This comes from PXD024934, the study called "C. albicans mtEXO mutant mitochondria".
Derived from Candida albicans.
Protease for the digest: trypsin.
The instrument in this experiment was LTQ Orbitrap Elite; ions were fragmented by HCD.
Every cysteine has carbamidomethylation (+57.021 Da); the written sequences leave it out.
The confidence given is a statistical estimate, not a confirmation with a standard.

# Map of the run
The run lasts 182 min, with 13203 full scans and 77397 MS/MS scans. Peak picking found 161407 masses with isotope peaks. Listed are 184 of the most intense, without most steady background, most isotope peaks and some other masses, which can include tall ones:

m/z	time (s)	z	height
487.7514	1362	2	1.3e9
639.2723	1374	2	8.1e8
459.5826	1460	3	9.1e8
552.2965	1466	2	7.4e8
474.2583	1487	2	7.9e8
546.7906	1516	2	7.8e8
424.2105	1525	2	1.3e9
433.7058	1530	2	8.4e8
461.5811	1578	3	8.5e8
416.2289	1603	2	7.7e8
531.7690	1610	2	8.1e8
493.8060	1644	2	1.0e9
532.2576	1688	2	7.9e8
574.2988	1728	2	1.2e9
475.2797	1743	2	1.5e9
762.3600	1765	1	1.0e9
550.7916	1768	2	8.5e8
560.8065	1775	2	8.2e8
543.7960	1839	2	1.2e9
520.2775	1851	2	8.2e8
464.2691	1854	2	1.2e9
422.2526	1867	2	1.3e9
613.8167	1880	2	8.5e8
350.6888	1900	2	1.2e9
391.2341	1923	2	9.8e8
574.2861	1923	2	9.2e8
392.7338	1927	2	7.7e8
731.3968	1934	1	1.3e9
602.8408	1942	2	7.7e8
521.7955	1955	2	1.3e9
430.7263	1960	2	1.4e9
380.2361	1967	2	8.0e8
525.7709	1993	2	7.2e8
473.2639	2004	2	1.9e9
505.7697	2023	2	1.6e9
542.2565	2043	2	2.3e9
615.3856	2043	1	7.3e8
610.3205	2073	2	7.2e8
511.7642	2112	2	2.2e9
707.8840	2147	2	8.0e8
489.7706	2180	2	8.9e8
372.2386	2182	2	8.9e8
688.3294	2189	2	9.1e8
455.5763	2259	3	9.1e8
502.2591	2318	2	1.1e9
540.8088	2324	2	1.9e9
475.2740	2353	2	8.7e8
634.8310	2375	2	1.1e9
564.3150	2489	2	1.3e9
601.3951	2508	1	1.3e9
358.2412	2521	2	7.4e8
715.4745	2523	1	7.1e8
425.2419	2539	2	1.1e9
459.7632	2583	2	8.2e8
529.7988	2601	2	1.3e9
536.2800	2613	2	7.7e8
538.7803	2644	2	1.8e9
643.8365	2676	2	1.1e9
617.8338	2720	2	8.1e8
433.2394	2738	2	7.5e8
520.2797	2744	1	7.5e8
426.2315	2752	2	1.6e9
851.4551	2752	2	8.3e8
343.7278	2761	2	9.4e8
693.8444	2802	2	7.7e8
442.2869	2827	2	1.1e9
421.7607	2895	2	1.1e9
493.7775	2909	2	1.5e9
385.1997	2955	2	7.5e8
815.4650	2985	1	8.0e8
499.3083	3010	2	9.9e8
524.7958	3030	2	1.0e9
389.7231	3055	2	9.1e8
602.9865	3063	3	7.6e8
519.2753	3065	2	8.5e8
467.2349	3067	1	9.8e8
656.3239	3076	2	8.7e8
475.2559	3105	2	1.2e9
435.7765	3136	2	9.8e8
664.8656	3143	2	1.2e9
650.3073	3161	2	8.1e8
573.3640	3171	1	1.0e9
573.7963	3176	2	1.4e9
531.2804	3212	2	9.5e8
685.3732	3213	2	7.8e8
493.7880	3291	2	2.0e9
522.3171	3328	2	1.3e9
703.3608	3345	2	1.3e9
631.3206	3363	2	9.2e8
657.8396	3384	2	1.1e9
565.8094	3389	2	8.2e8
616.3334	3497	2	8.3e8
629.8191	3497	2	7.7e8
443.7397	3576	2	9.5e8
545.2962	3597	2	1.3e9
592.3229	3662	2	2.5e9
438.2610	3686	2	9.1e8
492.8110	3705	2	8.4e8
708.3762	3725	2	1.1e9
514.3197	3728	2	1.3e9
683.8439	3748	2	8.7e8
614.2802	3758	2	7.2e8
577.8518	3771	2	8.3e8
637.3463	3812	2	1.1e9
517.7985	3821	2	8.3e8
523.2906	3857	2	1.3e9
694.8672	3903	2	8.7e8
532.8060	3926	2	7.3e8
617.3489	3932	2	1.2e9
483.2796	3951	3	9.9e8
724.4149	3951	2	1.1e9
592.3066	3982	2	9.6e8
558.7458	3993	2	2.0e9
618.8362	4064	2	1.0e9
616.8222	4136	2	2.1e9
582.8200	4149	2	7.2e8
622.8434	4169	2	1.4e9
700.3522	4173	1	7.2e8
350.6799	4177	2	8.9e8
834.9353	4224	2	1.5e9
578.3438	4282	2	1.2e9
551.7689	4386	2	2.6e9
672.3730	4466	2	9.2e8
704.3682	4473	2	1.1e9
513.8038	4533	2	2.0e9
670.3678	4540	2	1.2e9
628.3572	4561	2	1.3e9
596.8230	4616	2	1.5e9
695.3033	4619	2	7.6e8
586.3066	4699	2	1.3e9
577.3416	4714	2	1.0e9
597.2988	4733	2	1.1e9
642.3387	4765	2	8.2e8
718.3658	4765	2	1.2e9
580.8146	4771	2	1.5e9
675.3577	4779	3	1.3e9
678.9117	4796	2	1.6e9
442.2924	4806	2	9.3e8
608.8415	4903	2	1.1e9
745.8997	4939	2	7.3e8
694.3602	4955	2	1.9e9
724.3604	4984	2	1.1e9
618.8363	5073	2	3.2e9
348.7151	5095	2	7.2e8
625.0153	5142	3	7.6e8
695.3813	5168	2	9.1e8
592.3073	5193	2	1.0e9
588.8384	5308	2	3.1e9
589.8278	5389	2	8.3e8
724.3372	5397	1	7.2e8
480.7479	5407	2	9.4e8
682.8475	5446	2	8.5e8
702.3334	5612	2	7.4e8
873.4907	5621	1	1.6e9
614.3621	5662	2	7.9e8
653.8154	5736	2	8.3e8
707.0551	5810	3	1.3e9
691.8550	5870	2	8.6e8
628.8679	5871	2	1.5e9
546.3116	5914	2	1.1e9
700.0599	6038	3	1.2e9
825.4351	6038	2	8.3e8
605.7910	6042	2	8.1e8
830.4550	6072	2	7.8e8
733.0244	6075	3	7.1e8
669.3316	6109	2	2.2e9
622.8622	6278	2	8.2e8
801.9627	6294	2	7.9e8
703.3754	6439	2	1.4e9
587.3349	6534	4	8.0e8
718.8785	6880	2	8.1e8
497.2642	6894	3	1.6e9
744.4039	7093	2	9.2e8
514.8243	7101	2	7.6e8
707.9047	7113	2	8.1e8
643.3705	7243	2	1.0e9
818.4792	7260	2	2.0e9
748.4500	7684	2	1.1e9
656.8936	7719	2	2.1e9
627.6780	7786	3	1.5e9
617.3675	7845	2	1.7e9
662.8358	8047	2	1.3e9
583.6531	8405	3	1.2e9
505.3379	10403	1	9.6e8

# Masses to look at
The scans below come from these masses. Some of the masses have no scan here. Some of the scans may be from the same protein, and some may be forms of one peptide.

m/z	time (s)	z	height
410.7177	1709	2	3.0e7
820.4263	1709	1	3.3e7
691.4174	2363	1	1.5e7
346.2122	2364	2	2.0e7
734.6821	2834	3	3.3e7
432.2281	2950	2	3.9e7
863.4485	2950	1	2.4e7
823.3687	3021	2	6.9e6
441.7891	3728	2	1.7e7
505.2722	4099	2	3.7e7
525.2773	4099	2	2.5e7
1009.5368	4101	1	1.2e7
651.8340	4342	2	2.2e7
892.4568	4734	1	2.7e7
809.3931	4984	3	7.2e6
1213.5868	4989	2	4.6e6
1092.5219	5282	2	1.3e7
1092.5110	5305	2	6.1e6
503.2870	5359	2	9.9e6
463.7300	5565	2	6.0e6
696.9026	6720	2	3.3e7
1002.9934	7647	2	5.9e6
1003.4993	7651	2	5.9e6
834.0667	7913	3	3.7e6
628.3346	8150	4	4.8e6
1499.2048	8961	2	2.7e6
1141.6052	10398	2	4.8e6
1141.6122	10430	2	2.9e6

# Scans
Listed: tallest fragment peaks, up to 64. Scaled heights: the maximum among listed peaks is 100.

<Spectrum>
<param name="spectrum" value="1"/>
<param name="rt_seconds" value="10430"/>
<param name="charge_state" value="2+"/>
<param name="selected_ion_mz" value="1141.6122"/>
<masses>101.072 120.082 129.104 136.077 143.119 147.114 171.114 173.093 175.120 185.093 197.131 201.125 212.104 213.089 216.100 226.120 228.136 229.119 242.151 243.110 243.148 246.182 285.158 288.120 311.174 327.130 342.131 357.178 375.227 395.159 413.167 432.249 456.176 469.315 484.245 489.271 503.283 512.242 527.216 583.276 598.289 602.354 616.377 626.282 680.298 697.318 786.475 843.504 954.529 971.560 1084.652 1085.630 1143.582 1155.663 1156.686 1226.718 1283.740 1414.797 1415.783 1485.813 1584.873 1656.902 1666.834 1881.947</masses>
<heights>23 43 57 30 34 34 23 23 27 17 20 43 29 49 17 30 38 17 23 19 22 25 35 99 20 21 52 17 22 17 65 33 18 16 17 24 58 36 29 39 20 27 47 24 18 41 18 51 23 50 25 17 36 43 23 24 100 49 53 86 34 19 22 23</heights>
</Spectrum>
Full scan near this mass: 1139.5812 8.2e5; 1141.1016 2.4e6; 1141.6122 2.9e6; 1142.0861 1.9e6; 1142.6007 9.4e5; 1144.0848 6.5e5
Fragment ions: 843.504 = y7; 201.125 = b2; 602.354 = y5; 175.120 = y1; 626.282 = b6; 489.271 = y4; 598.289 = a6; 1656.902 = y14
Top hit: SISNHSMQLSPTRQILSVQR
Est. probability: 85%
From: Bem3p (BEM3, A0A1D8PLJ2)

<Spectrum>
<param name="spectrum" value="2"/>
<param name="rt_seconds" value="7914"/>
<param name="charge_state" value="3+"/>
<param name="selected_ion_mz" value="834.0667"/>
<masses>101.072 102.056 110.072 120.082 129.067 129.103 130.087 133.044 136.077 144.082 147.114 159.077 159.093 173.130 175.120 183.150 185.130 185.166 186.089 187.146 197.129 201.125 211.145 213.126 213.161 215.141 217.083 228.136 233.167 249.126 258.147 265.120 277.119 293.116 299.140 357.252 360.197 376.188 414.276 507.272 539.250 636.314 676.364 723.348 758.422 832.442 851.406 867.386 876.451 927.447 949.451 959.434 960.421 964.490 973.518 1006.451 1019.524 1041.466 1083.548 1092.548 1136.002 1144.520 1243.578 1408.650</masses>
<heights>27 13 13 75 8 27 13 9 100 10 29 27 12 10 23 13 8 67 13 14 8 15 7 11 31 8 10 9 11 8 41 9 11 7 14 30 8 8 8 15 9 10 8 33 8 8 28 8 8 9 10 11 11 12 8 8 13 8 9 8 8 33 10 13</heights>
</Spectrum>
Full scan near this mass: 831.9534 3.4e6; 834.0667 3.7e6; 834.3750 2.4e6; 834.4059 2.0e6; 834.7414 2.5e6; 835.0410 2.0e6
Fragment ions: 120.082 = F immonium; 185.166 = a2; 1144.520 = y18++; 723.348 = y6; 213.161 = b2; 851.406 = y7; 101.072 = Q immonium; 175.120 = y1; 507.272 = y4; 102.056 = E immonium; 1408.650 = b11; 964.490 = y8; 636.314 = y5; 376.188 = int VFE; 1092.548 = y9; 360.197 = y3; 1136.002 = y18-NH3++
Top hit: LVFEDERNEFEQLQSEFGQR
Est. probability: 99%
From: Uncharacterized protein (CAALFM_CR08710WA, Q5A315)

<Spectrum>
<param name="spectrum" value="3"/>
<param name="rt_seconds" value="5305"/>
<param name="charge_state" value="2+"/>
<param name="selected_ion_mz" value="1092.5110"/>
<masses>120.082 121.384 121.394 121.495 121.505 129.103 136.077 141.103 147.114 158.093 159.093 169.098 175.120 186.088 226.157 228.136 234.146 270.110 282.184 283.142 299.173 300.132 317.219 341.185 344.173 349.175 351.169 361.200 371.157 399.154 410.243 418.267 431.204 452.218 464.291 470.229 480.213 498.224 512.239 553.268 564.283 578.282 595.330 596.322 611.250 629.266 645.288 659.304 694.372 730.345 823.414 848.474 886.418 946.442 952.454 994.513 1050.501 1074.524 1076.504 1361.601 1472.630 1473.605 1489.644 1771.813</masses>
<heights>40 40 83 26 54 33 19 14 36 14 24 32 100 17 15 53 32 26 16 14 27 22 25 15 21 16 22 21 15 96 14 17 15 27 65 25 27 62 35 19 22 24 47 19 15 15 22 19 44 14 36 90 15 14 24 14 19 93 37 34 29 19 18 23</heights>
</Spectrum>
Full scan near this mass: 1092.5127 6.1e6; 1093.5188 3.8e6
Fragment ions: 228.136 = b2; 120.082 = F immonium; 147.114 = y1; 512.239 = y4; 1361.601 = y12; 129.103 = y1-H2O; 234.146 = y2; 1472.630 = y13-H2O; 299.173 = b3; 1771.813 = y16; 564.283 = b6-NH3; 300.132 = int NAN; 659.304 = y5; 136.077 = Y immonium; 1473.605 = y13-NH3; 349.175 = y3; 282.184 = int PAI; 886.418 = y16++; 283.142 = int ANP; 730.345 = y6
Top hit: INANPAIQ(deam)NAEDTTAFYDSK
Est. probability: 45%
Alternative assignments: INAN(deam)PAIQNAEDTTAFYDSK, 25%; INANPAIQN(deam)AEDTTAFYDSK, 15%
From: RNA methyltransferase (CAALFM_C403780CA, A0A1D8PLX3)

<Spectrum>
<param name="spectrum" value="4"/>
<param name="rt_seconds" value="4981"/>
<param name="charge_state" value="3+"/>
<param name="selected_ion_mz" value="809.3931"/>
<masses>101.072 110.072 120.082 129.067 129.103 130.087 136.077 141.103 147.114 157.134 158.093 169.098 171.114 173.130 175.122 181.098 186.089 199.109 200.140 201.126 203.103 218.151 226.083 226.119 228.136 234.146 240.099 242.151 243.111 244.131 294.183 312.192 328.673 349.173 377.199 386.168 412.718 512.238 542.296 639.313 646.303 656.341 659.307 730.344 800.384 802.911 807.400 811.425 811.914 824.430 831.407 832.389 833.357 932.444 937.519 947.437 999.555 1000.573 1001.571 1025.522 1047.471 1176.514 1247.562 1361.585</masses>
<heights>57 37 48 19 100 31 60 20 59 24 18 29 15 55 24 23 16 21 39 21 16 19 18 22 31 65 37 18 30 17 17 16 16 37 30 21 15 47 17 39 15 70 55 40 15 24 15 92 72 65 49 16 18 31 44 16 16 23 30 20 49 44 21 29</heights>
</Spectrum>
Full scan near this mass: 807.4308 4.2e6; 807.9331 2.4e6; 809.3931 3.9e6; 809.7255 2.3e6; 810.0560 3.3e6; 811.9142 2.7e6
Fragment ions: 129.103 = y1-H2O; 656.341 = b6; 824.430 = b8; 234.146 = y2; 136.077 = Y immonium; 147.114 = y1; 101.072 = Q immonium; 659.307 = y5; 1047.471 = y9; 120.082 = F immonium; 512.238 = y4; 937.519 = b9; 1176.514 = y10; 730.344 = y6; 639.313 = b6-NH3; 200.140 = int IN-CO; 349.173 = y3; 932.444 = y8; 130.087 = y1-NH3; 228.136 = int IN; 243.111 = int QN; 377.199 = b7++; 169.098 = int PA; 1361.585 = y12; 226.119 = b2-H2O; 141.103 = int PA-CO; 158.093 = int NA-CO; 242.151 = int IQ; 244.131 = b2; 542.296 = b5; 186.089 = int NA; 203.103 = int TT; 328.673 = b6++; 807.400 = b8-NH3; 412.718 = b8++
Top hit: DKINANPAIQNAEDTTAFYDSK
Est. probability: 99%
From: RNA methyltransferase (CAALFM_C403780CA, A0A1D8PLX3)

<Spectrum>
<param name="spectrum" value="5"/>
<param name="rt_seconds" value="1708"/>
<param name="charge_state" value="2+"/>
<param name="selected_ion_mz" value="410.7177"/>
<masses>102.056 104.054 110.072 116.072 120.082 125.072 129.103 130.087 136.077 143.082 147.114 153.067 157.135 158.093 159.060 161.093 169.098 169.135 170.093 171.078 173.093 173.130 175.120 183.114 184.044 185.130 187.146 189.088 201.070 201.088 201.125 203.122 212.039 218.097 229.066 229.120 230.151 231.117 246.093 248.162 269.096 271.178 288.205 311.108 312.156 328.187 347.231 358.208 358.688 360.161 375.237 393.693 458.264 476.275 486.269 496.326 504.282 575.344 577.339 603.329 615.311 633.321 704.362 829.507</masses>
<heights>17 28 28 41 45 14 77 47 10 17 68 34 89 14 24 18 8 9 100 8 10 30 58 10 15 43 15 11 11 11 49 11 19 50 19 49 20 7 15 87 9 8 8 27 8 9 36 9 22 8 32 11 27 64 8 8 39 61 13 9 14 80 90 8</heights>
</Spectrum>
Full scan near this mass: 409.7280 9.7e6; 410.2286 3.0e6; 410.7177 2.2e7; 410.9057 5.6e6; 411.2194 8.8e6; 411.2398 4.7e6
Fragment ions: 248.162 = y2; 129.103 = y1-H2O; 147.114 = y1; 476.275 = y4; 575.344 = y5; 218.097 = a2; 130.087 = y1-NH3; 347.231 = y3; 104.054 = M immonium; 458.264 = y4-H2O; 230.151 = y2-H2O; 229.066 = b2-NH3; 102.056 = E immonium; 246.093 = b2; 328.187 = int VEV; 360.161 = int MVE
Top hit: NMVEVTK
Est. probability: 90%
From: RNA methyltransferase (CAALFM_C403780CA, A0A1D8PLX3)

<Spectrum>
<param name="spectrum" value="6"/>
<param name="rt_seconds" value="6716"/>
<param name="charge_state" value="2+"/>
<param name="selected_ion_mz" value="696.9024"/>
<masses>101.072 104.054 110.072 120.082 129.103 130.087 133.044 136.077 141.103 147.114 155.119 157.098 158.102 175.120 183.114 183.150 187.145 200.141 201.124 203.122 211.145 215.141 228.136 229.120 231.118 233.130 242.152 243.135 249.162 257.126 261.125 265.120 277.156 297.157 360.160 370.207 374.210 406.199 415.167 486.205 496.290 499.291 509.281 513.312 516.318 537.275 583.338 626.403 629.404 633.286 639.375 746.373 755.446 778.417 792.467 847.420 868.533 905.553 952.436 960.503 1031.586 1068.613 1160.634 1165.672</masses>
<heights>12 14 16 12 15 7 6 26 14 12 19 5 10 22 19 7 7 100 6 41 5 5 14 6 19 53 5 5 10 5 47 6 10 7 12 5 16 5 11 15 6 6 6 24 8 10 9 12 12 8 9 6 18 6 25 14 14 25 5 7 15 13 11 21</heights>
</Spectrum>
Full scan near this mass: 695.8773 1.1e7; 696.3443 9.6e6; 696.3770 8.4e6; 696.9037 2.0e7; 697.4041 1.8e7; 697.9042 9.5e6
Fragment ions: 200.141 = a2; 136.077 = Y immonium; 905.553 = y7; 792.467 = y6; 1165.672 = y9; 374.210 = int IPY; 129.103 = y1-H2O; 228.136 = b2; 1068.613 = y8; 147.114 = y1; 629.404 = y5; 101.072 = Q immonium; 537.275 = int PYLY; 583.338 = y9++; 516.318 = y4; 130.087 = y1-NH3; 778.417 = int PYLYLQ; 499.291 = y4-NH3
Top hit: NIPYLYLQQIK
Est. probability: 99%
From: RNA methyltransferase (CAALFM_C403780CA, A0A1D8PLX3)

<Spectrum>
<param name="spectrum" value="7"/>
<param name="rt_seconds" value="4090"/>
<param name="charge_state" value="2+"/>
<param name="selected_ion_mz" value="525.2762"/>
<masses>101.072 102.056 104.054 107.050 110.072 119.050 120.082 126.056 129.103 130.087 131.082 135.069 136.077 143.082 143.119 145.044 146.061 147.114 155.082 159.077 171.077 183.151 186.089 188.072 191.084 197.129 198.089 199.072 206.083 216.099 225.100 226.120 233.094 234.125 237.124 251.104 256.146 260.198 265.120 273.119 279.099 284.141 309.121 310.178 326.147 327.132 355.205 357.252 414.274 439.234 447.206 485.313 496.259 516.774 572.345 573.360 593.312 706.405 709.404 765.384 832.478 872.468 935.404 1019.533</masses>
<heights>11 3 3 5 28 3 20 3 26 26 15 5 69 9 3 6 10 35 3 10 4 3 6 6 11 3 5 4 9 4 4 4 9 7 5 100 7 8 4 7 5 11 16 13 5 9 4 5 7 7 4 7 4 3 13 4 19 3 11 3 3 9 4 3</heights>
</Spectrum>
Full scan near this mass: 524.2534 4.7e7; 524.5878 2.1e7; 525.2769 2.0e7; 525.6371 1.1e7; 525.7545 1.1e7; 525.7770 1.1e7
Fragment ions: 136.077 = Y immonium; 147.114 = y1; 130.087 = y1-NH3; 129.103 = y1-H2O; 593.312 = y4; 310.178 = y2; 101.072 = a1; 327.132 = b3-NH3; 439.234 = b4-H2O; 198.089 = b2-H2O; 326.147 = b3-H2O; 447.206 = int PWY; 216.099 = b2; 496.259 = y3; 199.072 = b2-NH3
Top hit: QSQLPWYK
Est. probability: 99%
From: RNA methyltransferase (CAALFM_C403780CA, A0A1D8PLX3)
Looks chimeric with: DYSANFYHSAGPLK, 3+, precursor 523.92. Ions: 260.198 = y2; 279.099 = b2; 357.252 = y3; 414.274 = y4; 485.313 = y5; 572.345 = y6; 709.404 = y7; 872.468 = y8; 1019.533 = y9

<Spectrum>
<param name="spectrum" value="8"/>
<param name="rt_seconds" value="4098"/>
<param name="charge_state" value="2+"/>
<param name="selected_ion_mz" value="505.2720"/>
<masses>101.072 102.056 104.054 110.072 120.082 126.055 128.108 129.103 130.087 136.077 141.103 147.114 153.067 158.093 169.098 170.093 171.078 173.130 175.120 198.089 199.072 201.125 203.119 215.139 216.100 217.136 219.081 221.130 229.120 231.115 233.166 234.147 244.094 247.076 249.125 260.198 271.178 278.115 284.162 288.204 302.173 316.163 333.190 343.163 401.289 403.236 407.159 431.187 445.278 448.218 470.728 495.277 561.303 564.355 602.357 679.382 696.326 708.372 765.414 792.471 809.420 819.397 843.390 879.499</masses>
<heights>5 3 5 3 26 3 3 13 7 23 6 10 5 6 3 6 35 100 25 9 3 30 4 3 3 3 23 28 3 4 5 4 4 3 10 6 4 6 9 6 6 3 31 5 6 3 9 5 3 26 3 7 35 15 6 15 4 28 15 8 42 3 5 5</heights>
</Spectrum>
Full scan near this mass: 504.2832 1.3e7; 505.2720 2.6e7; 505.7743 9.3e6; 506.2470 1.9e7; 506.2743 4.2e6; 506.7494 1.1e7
Fragment ions: 173.130 = a2; 809.420 = y7; 561.303 = y5; 333.190 = y3; 201.125 = b2; 221.130 = int TF-CO; 708.372 = y6; 120.082 = F immonium; 448.218 = y4; 175.120 = y1; 249.125 = int TF; 284.162 = b3-H2O; 302.173 = b3; 158.093 = y1-NH3; 431.187 = y4-NH3; 231.115 = int TF-H2O; 215.139 = int LT; 316.163 = y3-NH3; 216.100 = y4-NH3++; 229.120 = int ID
Top hit: SLTFIDSAR
Est. probability: 99%
From: RNA methyltransferase (CAALFM_C403780CA, A0A1D8PLX3)

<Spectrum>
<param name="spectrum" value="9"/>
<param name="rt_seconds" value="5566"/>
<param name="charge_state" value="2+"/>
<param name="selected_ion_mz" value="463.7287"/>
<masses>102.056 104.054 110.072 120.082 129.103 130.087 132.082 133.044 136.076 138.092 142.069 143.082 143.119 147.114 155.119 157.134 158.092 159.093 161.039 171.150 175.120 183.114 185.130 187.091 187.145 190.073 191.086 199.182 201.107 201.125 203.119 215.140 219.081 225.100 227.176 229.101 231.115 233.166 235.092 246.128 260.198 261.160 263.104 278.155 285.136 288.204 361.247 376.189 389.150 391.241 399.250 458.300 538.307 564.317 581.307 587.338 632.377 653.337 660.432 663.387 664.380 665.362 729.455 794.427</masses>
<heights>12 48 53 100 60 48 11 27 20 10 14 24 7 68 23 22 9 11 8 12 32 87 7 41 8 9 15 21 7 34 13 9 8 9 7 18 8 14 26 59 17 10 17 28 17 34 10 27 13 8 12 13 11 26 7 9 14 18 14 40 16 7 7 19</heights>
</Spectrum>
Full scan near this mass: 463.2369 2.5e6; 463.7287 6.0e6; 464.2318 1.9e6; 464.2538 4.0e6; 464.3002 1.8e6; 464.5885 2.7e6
Fragment ions: 120.082 = F immonium; 147.114 = y1; 129.103 = y1-H2O; 246.128 = a2; 130.087 = y1-NH3; 104.054 = M immonium; 278.155 = y2; 133.044 = a1; 376.189 = int LDF; 653.337 = y5; 389.150 = b3; 538.307 = y4; 391.241 = y3
Top hit: CLDFLMK
Est. probability: 99%
From: Bem3p (BEM3, A0A1D8PLJ2)

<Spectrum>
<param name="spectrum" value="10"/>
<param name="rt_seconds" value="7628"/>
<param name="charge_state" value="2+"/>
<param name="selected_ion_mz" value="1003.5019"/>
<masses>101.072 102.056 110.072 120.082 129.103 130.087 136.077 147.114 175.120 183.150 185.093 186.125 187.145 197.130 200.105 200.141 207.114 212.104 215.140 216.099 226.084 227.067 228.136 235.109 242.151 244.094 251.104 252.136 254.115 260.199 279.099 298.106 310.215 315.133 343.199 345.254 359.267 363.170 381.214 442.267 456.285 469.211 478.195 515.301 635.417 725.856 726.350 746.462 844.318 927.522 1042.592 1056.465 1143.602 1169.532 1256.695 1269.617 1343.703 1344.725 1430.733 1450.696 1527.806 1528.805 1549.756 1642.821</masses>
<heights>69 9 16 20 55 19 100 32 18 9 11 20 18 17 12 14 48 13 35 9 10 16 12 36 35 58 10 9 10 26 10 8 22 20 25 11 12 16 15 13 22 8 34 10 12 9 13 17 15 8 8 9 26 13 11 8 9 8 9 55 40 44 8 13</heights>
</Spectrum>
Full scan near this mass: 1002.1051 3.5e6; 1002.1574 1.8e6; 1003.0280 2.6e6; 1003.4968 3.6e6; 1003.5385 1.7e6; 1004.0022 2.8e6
Fragment ions: 136.077 = Y immonium; 101.072 = Q immonium; 129.103 = y1-H2O; 207.114 = a2; 1528.805 = y13 13C; 1527.806 = y13; 235.109 = b2; 478.195 = b4; 147.114 = y1; 1143.602 = y9; 260.199 = y2; 315.133 = int AQD; 130.087 = y1-NH3; 363.170 = b3; 1642.821 = y14; 635.417 = y5; 359.267 = y3; 1256.695 = y10; 1430.733 = y12; 102.056 = E immonium; 1343.703 = y11; 927.522 = y7
Top hit: YAQDPSSLSEYEYLVLK picked at isotope +1
Est. probability: 99%
From: RNA methyltransferase (CAALFM_C403780CA, A0A1D8PLX3)

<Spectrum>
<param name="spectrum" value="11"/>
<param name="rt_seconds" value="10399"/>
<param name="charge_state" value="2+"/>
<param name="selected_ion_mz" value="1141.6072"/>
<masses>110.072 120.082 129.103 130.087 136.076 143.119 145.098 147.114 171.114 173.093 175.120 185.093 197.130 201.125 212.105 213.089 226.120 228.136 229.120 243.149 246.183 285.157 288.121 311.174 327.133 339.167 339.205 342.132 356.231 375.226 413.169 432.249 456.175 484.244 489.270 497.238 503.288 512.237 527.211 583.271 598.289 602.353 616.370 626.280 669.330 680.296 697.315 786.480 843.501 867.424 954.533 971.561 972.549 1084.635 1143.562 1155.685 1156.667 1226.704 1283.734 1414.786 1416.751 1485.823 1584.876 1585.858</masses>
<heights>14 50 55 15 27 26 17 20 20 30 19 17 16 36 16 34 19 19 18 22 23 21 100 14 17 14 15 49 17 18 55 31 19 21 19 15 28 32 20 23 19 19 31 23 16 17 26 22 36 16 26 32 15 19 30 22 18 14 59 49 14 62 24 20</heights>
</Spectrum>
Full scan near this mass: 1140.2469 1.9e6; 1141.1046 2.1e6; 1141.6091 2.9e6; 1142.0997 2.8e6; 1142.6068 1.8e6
The same precursor as scan 1. Shared peaks include that scan's b2, b6, y1, y4, y5 and y7.
Fragment ions: 843.501 = y7; 201.125 = b2; 626.280 = b6; 583.271 = b11-NH3++; 175.120 = y1; 489.270 = y4; 598.289 = a6; 602.353 = y5; 110.072 = H immonium
Top hit: SISNHSMQLSPTRQILSVQR
Est. probability: 70%
From: Bem3p (BEM3, A0A1D8PLJ2), if the peptide is right

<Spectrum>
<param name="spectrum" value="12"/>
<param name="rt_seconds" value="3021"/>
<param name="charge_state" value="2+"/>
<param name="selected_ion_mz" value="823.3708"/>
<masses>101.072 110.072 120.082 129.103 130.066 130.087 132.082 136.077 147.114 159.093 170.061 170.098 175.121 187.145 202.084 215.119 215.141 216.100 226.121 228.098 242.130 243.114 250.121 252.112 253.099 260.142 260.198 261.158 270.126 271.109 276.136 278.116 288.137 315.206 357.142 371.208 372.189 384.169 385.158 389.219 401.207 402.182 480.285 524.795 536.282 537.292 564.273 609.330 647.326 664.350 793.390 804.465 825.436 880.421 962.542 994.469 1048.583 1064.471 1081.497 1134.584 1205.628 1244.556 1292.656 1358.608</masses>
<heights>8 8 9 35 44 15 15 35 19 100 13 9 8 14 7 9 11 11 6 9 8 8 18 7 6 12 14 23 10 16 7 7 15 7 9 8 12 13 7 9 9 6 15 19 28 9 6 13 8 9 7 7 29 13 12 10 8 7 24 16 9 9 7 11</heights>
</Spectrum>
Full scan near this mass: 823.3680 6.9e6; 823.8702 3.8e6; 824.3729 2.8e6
Fragment ions: 159.093 = W immonium; 136.077 = Y immonium; 129.103 = y1-H2O; 536.282 = y4; 1081.497 = y9; 261.158 = y2; 147.114 = y1; 250.121 = int NY-CO; 288.137 = b2; 130.087 = y1-NH3; 880.421 = y7; 384.169 = b3-H2O; 372.189 = y3-NH3; 260.142 = a2; 216.100 = int TN; 1358.608 = y11; 994.469 = y8; 270.126 = b2-H2O; 389.219 = y3; 1244.556 = y10; 664.350 = y5; 120.082 = F immonium; 101.072 = Q immonium; 371.208 = y3-H2O; 647.326 = y5-NH3; 385.158 = b3-NH3; 202.084 = int SN; 793.390 = y6; 1064.471 = y9-NH3; 276.136 = int QF; 278.116 = int NY; 402.182 = b3
Top hit: WTNYSNSEQFQNK
Est. probability: 99%
From: RNA methyltransferase (CAALFM_C403780CA, A0A1D8PLX3)

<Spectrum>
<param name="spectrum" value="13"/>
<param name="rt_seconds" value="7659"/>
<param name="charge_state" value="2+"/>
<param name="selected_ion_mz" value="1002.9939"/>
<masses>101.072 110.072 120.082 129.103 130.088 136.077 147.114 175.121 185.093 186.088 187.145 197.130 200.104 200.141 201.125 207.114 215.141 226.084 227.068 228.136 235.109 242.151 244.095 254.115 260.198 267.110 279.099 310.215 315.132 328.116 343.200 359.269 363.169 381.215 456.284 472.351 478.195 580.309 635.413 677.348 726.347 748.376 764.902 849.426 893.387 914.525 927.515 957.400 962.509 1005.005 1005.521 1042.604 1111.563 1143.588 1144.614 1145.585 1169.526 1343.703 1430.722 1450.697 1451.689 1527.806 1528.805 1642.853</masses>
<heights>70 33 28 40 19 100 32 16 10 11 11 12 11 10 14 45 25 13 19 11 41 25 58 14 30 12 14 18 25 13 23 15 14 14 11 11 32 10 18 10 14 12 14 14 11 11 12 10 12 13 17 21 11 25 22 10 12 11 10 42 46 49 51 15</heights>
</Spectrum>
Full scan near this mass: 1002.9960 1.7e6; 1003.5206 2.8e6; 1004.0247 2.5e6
Fragment ions: 136.077 = Y immonium; 101.072 = Q immonium; 1528.805 = y13 13C; 1527.806 = y13; 207.114 = a2; 235.109 = b2; 129.103 = y1-H2O; 147.114 = y1; 478.195 = b4; 260.198 = y2; 315.132 = int AQD; 1143.588 = y9; 130.088 = y1-NH3; 635.413 = y5; 359.269 = y3; 1642.853 = y14; 363.169 = b3; 927.515 = y7; 472.351 = y4; 1343.703 = y11; 1430.722 = y12
Top hit: YAQDPSSLSEYEYLVLK
Est. probability: 90%
From: RNA methyltransferase (CAALFM_C403780CA, A0A1D8PLX3)

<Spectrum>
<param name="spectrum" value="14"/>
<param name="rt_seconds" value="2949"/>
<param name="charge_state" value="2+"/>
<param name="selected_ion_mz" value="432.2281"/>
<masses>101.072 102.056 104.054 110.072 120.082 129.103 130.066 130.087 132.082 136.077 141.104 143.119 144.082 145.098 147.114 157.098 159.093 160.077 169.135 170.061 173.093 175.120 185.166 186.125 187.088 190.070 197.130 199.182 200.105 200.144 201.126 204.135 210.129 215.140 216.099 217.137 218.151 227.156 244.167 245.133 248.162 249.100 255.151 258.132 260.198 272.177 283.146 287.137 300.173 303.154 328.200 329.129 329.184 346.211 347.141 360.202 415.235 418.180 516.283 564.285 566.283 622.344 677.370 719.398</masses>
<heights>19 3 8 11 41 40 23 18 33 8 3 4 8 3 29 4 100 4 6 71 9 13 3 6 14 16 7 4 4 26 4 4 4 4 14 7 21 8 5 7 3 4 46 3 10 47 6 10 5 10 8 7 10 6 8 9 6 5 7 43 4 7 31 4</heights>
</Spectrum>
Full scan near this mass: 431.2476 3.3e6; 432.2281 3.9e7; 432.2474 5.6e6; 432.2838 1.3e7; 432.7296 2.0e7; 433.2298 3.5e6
Fragment ions: 159.093 = W immonium; 272.177 = a2; 564.285 = y5; 129.103 = y1-H2O; 677.370 = y6; 147.114 = y1; 218.151 = y2; 101.072 = Q immonium; 130.087 = y1-NH3; 329.184 = y3-NH3; 287.137 = int SQA; 328.200 = y3-H2O; 104.054 = M immonium; 347.141 = int MSQ; 329.129 = int MSQ-H2O; 346.211 = y3; 415.235 = y4-H2O; 418.180 = int MSQA; 300.173 = b2; 201.126 = y2-NH3
Top hit: WLMSQAK
Est. probability: 99%
From: RNA methyltransferase (CAALFM_C403780CA, A0A1D8PLX3)

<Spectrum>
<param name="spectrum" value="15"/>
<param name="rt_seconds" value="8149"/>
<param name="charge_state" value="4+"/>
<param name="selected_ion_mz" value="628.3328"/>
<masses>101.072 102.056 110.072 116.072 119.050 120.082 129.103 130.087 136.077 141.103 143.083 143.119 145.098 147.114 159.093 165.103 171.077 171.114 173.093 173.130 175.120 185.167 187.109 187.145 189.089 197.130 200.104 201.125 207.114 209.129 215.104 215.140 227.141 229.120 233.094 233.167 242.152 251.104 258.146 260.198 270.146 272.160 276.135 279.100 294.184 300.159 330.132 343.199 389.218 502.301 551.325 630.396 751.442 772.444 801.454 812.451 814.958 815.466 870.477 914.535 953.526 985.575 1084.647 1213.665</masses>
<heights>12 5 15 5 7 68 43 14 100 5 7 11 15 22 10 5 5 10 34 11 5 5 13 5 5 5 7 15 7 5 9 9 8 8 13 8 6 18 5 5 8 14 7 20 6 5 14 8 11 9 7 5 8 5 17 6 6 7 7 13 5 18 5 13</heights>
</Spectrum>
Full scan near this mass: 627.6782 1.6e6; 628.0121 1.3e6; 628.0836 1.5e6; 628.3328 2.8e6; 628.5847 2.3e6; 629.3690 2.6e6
Fragment ions: 136.077 = Y immonium; 120.082 = F immonium; 129.103 = y1-H2O; 147.114 = y1; 279.100 = b2; 251.104 = a2; 110.072 = H immonium; 130.087 = y1-NH3; 330.132 = int DVD; 1213.665 = y11; 101.072 = Q immonium; 751.442 = y7; 551.325 = y5; 815.466 = y15++ 13C; 294.184 = y2; 814.958 = y15++; 258.146 = int SGL
Top hit: YDVDLFQSSLKPDIHTVSGLFK picked at isotope +1
Est. probability: 90%
From: Bem3p (BEM3, A0A1D8PLJ2)

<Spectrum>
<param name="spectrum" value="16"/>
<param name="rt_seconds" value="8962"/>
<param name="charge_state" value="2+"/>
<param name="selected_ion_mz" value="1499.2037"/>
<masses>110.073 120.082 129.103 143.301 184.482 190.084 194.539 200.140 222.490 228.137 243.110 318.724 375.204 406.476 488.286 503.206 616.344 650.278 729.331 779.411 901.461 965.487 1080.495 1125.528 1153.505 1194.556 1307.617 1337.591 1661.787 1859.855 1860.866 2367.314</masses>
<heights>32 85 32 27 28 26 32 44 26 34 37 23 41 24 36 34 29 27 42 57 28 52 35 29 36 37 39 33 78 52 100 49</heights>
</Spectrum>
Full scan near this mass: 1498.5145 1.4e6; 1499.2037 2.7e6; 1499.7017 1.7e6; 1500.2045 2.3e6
Fragment ions: 1860.866 = y15 13C; 120.082 = F immonium; 1661.787 = y13; 779.411 = y6; 1859.855 = y15; 965.487 = y7; 200.140 = a2; 729.331 = b6-NH3; 375.204 = b3; 1307.617 = y10; 1194.556 = y9; 243.110 = int NQ; 488.286 = y4; 1080.495 = y8; 228.137 = b2; 129.103 = y1-H2O; 616.344 = y5
Top hit: NLFNQEMFNPTPQELNDWYQNQVK
Est. probability: 90%
From: RNA methyltransferase (CAALFM_C403780CA, A0A1D8PLX3)

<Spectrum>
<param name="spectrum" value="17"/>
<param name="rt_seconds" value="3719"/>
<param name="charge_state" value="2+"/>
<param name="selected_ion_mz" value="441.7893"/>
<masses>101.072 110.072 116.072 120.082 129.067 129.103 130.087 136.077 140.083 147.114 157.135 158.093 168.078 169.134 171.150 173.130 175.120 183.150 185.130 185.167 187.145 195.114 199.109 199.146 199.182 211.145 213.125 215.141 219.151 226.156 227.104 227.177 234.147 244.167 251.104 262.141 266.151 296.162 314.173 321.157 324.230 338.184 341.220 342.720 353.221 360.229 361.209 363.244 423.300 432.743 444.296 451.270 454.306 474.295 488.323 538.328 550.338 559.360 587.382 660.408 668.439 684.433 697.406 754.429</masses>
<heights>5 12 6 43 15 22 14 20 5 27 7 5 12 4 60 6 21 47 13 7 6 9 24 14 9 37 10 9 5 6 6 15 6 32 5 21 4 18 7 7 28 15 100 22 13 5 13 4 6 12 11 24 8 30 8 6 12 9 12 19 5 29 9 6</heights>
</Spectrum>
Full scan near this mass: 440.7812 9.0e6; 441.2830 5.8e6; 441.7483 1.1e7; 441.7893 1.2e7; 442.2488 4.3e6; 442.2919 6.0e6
Fragment ions: 171.150 = a2; 474.295 = y4; 684.433 = y6; 324.230 = int PIL; 147.114 = y1; 129.103 = y1-H2O; 342.720 = y6++; 262.141 = y2; 199.146 = b2; 130.087 = y1-NH3; 361.209 = y3; 587.382 = y5; 423.300 = int VPIL; 538.328 = int PILVD
Top hit: VVPILVDK
Est. probability: 99%
From: RNA methyltransferase (CAALFM_C403780CA, A0A1D8PLX3)

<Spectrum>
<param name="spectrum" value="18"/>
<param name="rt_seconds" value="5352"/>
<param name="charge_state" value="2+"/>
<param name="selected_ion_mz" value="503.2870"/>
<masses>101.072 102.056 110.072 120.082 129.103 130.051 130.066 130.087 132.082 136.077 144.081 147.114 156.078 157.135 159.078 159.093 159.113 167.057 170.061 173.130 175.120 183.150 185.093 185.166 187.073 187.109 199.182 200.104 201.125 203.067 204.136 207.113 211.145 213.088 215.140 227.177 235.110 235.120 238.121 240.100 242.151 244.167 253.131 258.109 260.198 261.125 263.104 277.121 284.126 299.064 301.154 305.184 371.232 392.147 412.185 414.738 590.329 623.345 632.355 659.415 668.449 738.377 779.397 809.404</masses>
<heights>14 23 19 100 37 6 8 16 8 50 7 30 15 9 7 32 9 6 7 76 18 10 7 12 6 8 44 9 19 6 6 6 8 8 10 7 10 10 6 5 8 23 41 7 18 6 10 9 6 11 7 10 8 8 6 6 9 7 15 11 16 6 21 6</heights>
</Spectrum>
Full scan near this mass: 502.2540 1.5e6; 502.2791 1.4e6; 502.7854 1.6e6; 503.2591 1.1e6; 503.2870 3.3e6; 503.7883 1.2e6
Fragment ions: 120.082 = F immonium; 199.182 = a2; 129.103 = y1-H2O; 147.114 = y1; 102.056 = E immonium; 779.397 = y6; 260.198 = y2; 130.087 = y1-NH3; 101.072 = Q immonium; 371.232 = y3-NH3; 392.147 = int DFE; 227.177 = b2
Top hit: LIDFEQLK
Est. probability: 90%
From: Uncharacterized protein (CAALFM_CR08710WA, Q5A315)

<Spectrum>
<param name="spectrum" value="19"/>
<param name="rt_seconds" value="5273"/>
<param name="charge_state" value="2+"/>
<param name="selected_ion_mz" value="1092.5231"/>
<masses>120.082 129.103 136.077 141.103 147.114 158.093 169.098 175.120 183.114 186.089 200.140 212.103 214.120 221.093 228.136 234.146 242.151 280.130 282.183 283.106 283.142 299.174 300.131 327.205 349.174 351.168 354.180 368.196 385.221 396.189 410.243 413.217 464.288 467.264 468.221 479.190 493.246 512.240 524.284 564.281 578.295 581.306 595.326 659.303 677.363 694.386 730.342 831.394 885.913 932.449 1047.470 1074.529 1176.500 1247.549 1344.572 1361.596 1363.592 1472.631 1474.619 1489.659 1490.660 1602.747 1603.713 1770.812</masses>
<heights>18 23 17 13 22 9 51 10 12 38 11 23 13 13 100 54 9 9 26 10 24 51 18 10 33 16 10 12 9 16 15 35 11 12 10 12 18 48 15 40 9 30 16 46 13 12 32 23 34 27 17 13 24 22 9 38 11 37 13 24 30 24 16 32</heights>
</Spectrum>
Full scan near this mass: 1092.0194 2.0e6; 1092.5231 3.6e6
Fragment ions: 228.136 = b2; 234.146 = y2; 169.098 = int PA; 299.174 = b3; 512.240 = y4; 659.303 = y5; 564.281 = b6-NH3; 1361.596 = y12; 186.089 = int NA; 1472.631 = y13-NH3; 413.217 = b4; 885.913 = y16++; 349.174 = y3; 1770.812 = y16; 730.342 = y6; 1490.660 = y13 13C; 581.306 = b6; 932.449 = y8; 282.183 = int PAI; 1602.747 = y14; 1176.500 = y10; 283.142 = int ANP; 1489.659 = y13; 129.103 = y1-H2O; 212.103 = int NP; 831.394 = y7; 1247.549 = y11; 147.114 = y1; 120.082 = F immonium; 300.131 = int NAN; 493.246 = b5-NH3; 1047.470 = y9; 136.077 = Y immonium; 595.326 = int PAIQNA; 396.189 = b4-NH3; 410.243 = int PAIQ; 524.284 = int PAIQN; 141.103 = int PA-CO; 677.363 = b7-NH3; 694.386 = b7; 200.140 = a2; 354.180 = int ANPA; 385.221 = a4; 158.093 = int NA-CO; 242.151 = int IQ; 1344.572 = y12-NH3
Top hit: INANPAIQNAEDTTAFYDSK picked at isotope +1
Est. probability: 99%
From: RNA methyltransferase (CAALFM_C403780CA, A0A1D8PLX3)

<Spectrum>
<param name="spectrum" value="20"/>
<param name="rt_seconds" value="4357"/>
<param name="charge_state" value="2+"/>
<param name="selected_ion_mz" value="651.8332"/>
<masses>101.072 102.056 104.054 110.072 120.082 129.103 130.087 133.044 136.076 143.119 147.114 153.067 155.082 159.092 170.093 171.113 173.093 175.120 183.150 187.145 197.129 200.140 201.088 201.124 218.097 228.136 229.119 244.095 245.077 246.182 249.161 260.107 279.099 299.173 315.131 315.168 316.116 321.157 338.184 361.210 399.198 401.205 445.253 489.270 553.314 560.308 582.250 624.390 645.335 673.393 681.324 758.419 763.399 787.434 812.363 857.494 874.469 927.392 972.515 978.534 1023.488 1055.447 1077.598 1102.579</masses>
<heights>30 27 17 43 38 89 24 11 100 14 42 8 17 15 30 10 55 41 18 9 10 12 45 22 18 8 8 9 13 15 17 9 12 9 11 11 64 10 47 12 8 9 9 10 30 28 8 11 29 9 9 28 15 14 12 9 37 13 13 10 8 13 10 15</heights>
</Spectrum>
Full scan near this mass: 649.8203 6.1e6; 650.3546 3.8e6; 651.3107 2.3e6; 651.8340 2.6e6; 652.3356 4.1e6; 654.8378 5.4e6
Fragment ions: 129.103 = y1-H2O; 316.116 = b3; 173.093 = a2; 201.088 = b2; 147.114 = y1; 874.469 = y8; 101.072 = Q immonium; 560.308 = y5; 102.056 = E immonium; 130.087 = y1-NH3; 246.182 = y2; 1102.579 = y10; 787.434 = y7; 361.210 = y3; 315.131 = int AQD; 315.168 = int LSN; 489.270 = y4; 673.393 = y6; 299.173 = int NIA
Top hit: AEDLSNIAQDVK
Est. probability: 99%
From: RNA methyltransferase (CAALFM_C403780CA, A0A1D8PLX3)
Looks chimeric with: NMQDMVEDYR, 2+, precursor 650.77. Ions: 175.120 = y1; 338.184 = y2; 681.324 = y5; 812.363 = y6; 927.392 = y7; 1055.447 = y8

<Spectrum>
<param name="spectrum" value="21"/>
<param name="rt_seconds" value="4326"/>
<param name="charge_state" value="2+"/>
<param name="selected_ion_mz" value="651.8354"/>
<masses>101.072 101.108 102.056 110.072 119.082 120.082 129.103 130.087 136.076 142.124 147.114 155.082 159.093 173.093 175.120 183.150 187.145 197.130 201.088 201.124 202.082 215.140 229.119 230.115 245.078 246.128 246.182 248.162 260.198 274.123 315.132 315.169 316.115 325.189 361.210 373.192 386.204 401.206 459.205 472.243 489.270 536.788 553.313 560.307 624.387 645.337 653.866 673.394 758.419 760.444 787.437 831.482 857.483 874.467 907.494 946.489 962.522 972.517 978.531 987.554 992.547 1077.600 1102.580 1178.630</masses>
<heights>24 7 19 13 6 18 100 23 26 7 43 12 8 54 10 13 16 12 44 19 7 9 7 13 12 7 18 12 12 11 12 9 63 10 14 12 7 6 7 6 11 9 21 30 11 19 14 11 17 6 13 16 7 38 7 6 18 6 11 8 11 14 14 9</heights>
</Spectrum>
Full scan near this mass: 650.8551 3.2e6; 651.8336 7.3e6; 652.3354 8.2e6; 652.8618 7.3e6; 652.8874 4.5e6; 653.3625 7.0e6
The same precursor as scan 20. Shared peaks include scan 20's y2, y3, y4, y5, y6, y7, y8 and y10.
Fragment ions: 129.103 = y1-H2O; 316.115 = b3; 173.093 = a2; 201.088 = b2; 147.114 = y1; 874.467 = y8; 560.307 = y5; 101.072 = Q immonium; 130.087 = y1-NH3; 102.056 = E immonium; 246.182 = y2; 1102.580 = y10; 361.210 = y3; 787.437 = y7; 315.132 = int AQD; 489.270 = y4; 673.394 = y6; 315.169 = int LSN; 987.554 = y9; 386.204 = int SNIA; 101.108 = K immonium; 472.243 = y4-NH3
Top hit: AEDLSNIAQDVK
Est. probability: 99%
From: RNA methyltransferase (CAALFM_C403780CA, A0A1D8PLX3)

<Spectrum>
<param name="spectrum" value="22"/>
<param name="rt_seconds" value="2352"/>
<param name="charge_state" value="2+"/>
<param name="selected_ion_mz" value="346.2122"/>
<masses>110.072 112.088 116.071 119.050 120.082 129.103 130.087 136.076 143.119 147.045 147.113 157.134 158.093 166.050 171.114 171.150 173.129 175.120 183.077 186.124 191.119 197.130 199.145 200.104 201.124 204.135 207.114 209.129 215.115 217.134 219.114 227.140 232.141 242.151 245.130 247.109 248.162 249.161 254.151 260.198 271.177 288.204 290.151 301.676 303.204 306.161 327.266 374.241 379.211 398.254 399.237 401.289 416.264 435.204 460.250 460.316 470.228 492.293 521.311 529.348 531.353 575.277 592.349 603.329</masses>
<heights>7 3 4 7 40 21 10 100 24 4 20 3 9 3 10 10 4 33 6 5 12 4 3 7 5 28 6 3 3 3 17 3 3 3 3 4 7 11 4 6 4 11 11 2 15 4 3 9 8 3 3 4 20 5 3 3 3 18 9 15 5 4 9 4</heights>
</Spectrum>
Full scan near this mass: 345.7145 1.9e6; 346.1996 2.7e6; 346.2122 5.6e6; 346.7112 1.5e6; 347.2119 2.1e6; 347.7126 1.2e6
Fragment ions: 120.082 = F immonium; 204.135 = y2; 143.119 = a2; 129.103 = y1-H2O; 147.113 = y1; 303.204 = y3; 290.151 = int AFA; 171.114 = b2; 130.087 = y1-NH3; 374.241 = y4; 521.311 = y5; 592.349 = y6; 186.124 = y2-H2O
Top hit: VAFAVGK
Est. probability: 99%
From: RNA methyltransferase (CAALFM_C403780CA, A0A1D8PLX3)

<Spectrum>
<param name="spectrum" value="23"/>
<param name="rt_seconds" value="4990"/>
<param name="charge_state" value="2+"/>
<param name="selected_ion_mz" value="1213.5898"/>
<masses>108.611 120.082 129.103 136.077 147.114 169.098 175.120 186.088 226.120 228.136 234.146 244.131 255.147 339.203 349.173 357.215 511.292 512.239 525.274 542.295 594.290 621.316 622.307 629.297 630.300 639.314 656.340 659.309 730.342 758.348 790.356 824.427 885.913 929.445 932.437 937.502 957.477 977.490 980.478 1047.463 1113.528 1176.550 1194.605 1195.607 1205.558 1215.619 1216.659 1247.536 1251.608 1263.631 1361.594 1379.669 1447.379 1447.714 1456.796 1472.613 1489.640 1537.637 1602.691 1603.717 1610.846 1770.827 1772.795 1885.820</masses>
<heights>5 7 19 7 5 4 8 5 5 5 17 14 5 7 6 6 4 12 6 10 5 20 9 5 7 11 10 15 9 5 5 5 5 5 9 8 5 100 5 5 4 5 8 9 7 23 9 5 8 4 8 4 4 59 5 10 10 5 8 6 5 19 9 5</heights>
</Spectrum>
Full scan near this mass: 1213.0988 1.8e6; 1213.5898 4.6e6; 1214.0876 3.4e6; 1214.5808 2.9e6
Same neutral mass as scan 4, at another charge and at about the same time. Shared peaks include that scan's y2, y3, y4, y5, y6, y8, y9 and y12.
Fragment ions: 1770.827 = y16; 129.103 = y1-H2O; 234.146 = y2; 659.309 = y5; 244.131 = b2; 512.239 = y4; 639.314 = b6-NH3; 542.295 = b5; 1489.640 = y13; 656.340 = b6; 1472.613 = y13-NH3; 730.342 = y6; 932.437 = y8; 1361.594 = y12; 937.502 = b9; 339.203 = b3-H2O; 120.082 = F immonium; 136.077 = Y immonium; 357.215 = b3; 349.173 = y3; 525.274 = b5-NH3; 147.114 = y1; 1047.463 = y9; 824.427 = b8; 226.120 = b2-H2O; 1247.536 = y11; 885.913 = y16++
Top hit: DKINANPAIQNAEDTTAFYDSK
Est. probability: 99%
From: RNA methyltransferase (CAALFM_C403780CA, A0A1D8PLX3)

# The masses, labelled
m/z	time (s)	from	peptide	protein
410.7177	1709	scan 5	NMVEVTK	RNA methyltransferase (A0A1D8PLX3)
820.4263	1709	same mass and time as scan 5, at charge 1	NMVEVTK	RNA methyltransferase (A0A1D8PLX3)
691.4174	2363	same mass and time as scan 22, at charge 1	VAFAVGK	RNA methyltransferase (A0A1D8PLX3)
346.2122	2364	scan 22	VAFAVGK	RNA methyltransferase (A0A1D8PLX3)
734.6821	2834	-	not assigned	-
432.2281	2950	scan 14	WLMSQAK	RNA methyltransferase (A0A1D8PLX3)
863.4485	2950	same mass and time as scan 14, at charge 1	WLMSQAK	RNA methyltransferase (A0A1D8PLX3)
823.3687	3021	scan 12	WTNYSNSEQFQNK	RNA methyltransferase (A0A1D8PLX3)
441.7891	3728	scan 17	VVPILVDK	RNA methyltransferase (A0A1D8PLX3)
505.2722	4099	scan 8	SLTFIDSAR	RNA methyltransferase (A0A1D8PLX3)
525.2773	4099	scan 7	QSQLPWYK	RNA methyltransferase (A0A1D8PLX3)
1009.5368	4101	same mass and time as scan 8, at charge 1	SLTFIDSAR	RNA methyltransferase (A0A1D8PLX3)
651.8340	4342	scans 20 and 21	AEDLSNIAQDVK	RNA methyltransferase (A0A1D8PLX3)
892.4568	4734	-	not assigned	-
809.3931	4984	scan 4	DKINANPAIQNAEDTTAFYDSK	RNA methyltransferase (A0A1D8PLX3)
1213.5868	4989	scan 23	DKINANPAIQNAEDTTAFYDSK	RNA methyltransferase (A0A1D8PLX3)
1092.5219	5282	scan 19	INANPAIQNAEDTTAFYDSK picked at isotope +1	RNA methyltransferase (A0A1D8PLX3)
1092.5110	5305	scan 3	INANPAIQ(deam)NAEDTTAFYDSK (uncertain)	RNA methyltransferase (A0A1D8PLX3)
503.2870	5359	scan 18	LIDFEQLK	Uncharacterized protein (Q5A315)
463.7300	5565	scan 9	CLDFLMK	BEM3
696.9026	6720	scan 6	NIPYLYLQQIK	RNA methyltransferase (A0A1D8PLX3)
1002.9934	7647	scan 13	YAQDPSSLSEYEYLVLK	RNA methyltransferase (A0A1D8PLX3)
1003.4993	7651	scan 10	YAQDPSSLSEYEYLVLK picked at isotope +1	RNA methyltransferase (A0A1D8PLX3)
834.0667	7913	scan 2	LVFEDERNEFEQLQSEFGQR	Uncharacterized protein (Q5A315)
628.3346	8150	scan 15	YDVDLFQSSLKPDIHTVSGLFK picked at isotope +1	BEM3
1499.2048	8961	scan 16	NLFNQEMFNPTPQELNDWYQNQVK	RNA methyltransferase (A0A1D8PLX3)
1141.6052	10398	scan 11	SISNHSMQLSPTRQILSVQR (uncertain)	BEM3, if the peptide is right
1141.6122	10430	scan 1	SISNHSMQLSPTRQILSVQR	BEM3

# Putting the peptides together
- Scans 1, 9 and 15: 3 peptides of Bem3p (BEM3, A0A1D8PLJ2). These scans cover residues 138-157, 968-974 and 1004-1025 of its 1141 residues. Scan 11 may belong here too.
- Scans 2 and 18: 2 peptides of Uncharacterized protein (CAALFM_CR08710WA, Q5A315). These scans cover residues 500-507 and 542-561 of its 717 residues.
- Scans 3, 4, 5, 6, 7, 8, 10, 12, 13, 14, 16, 17, 19, 20, 21, 22 and 23: 13 peptides of RNA methyltransferase (CAALFM_C403780CA, A0A1D8PLX3). These scans cover residues 52-59, 61-73, 111-127, 157-180, 187-194, 199-220, 243-249, 262-288 and 301-319 of its 444 residues.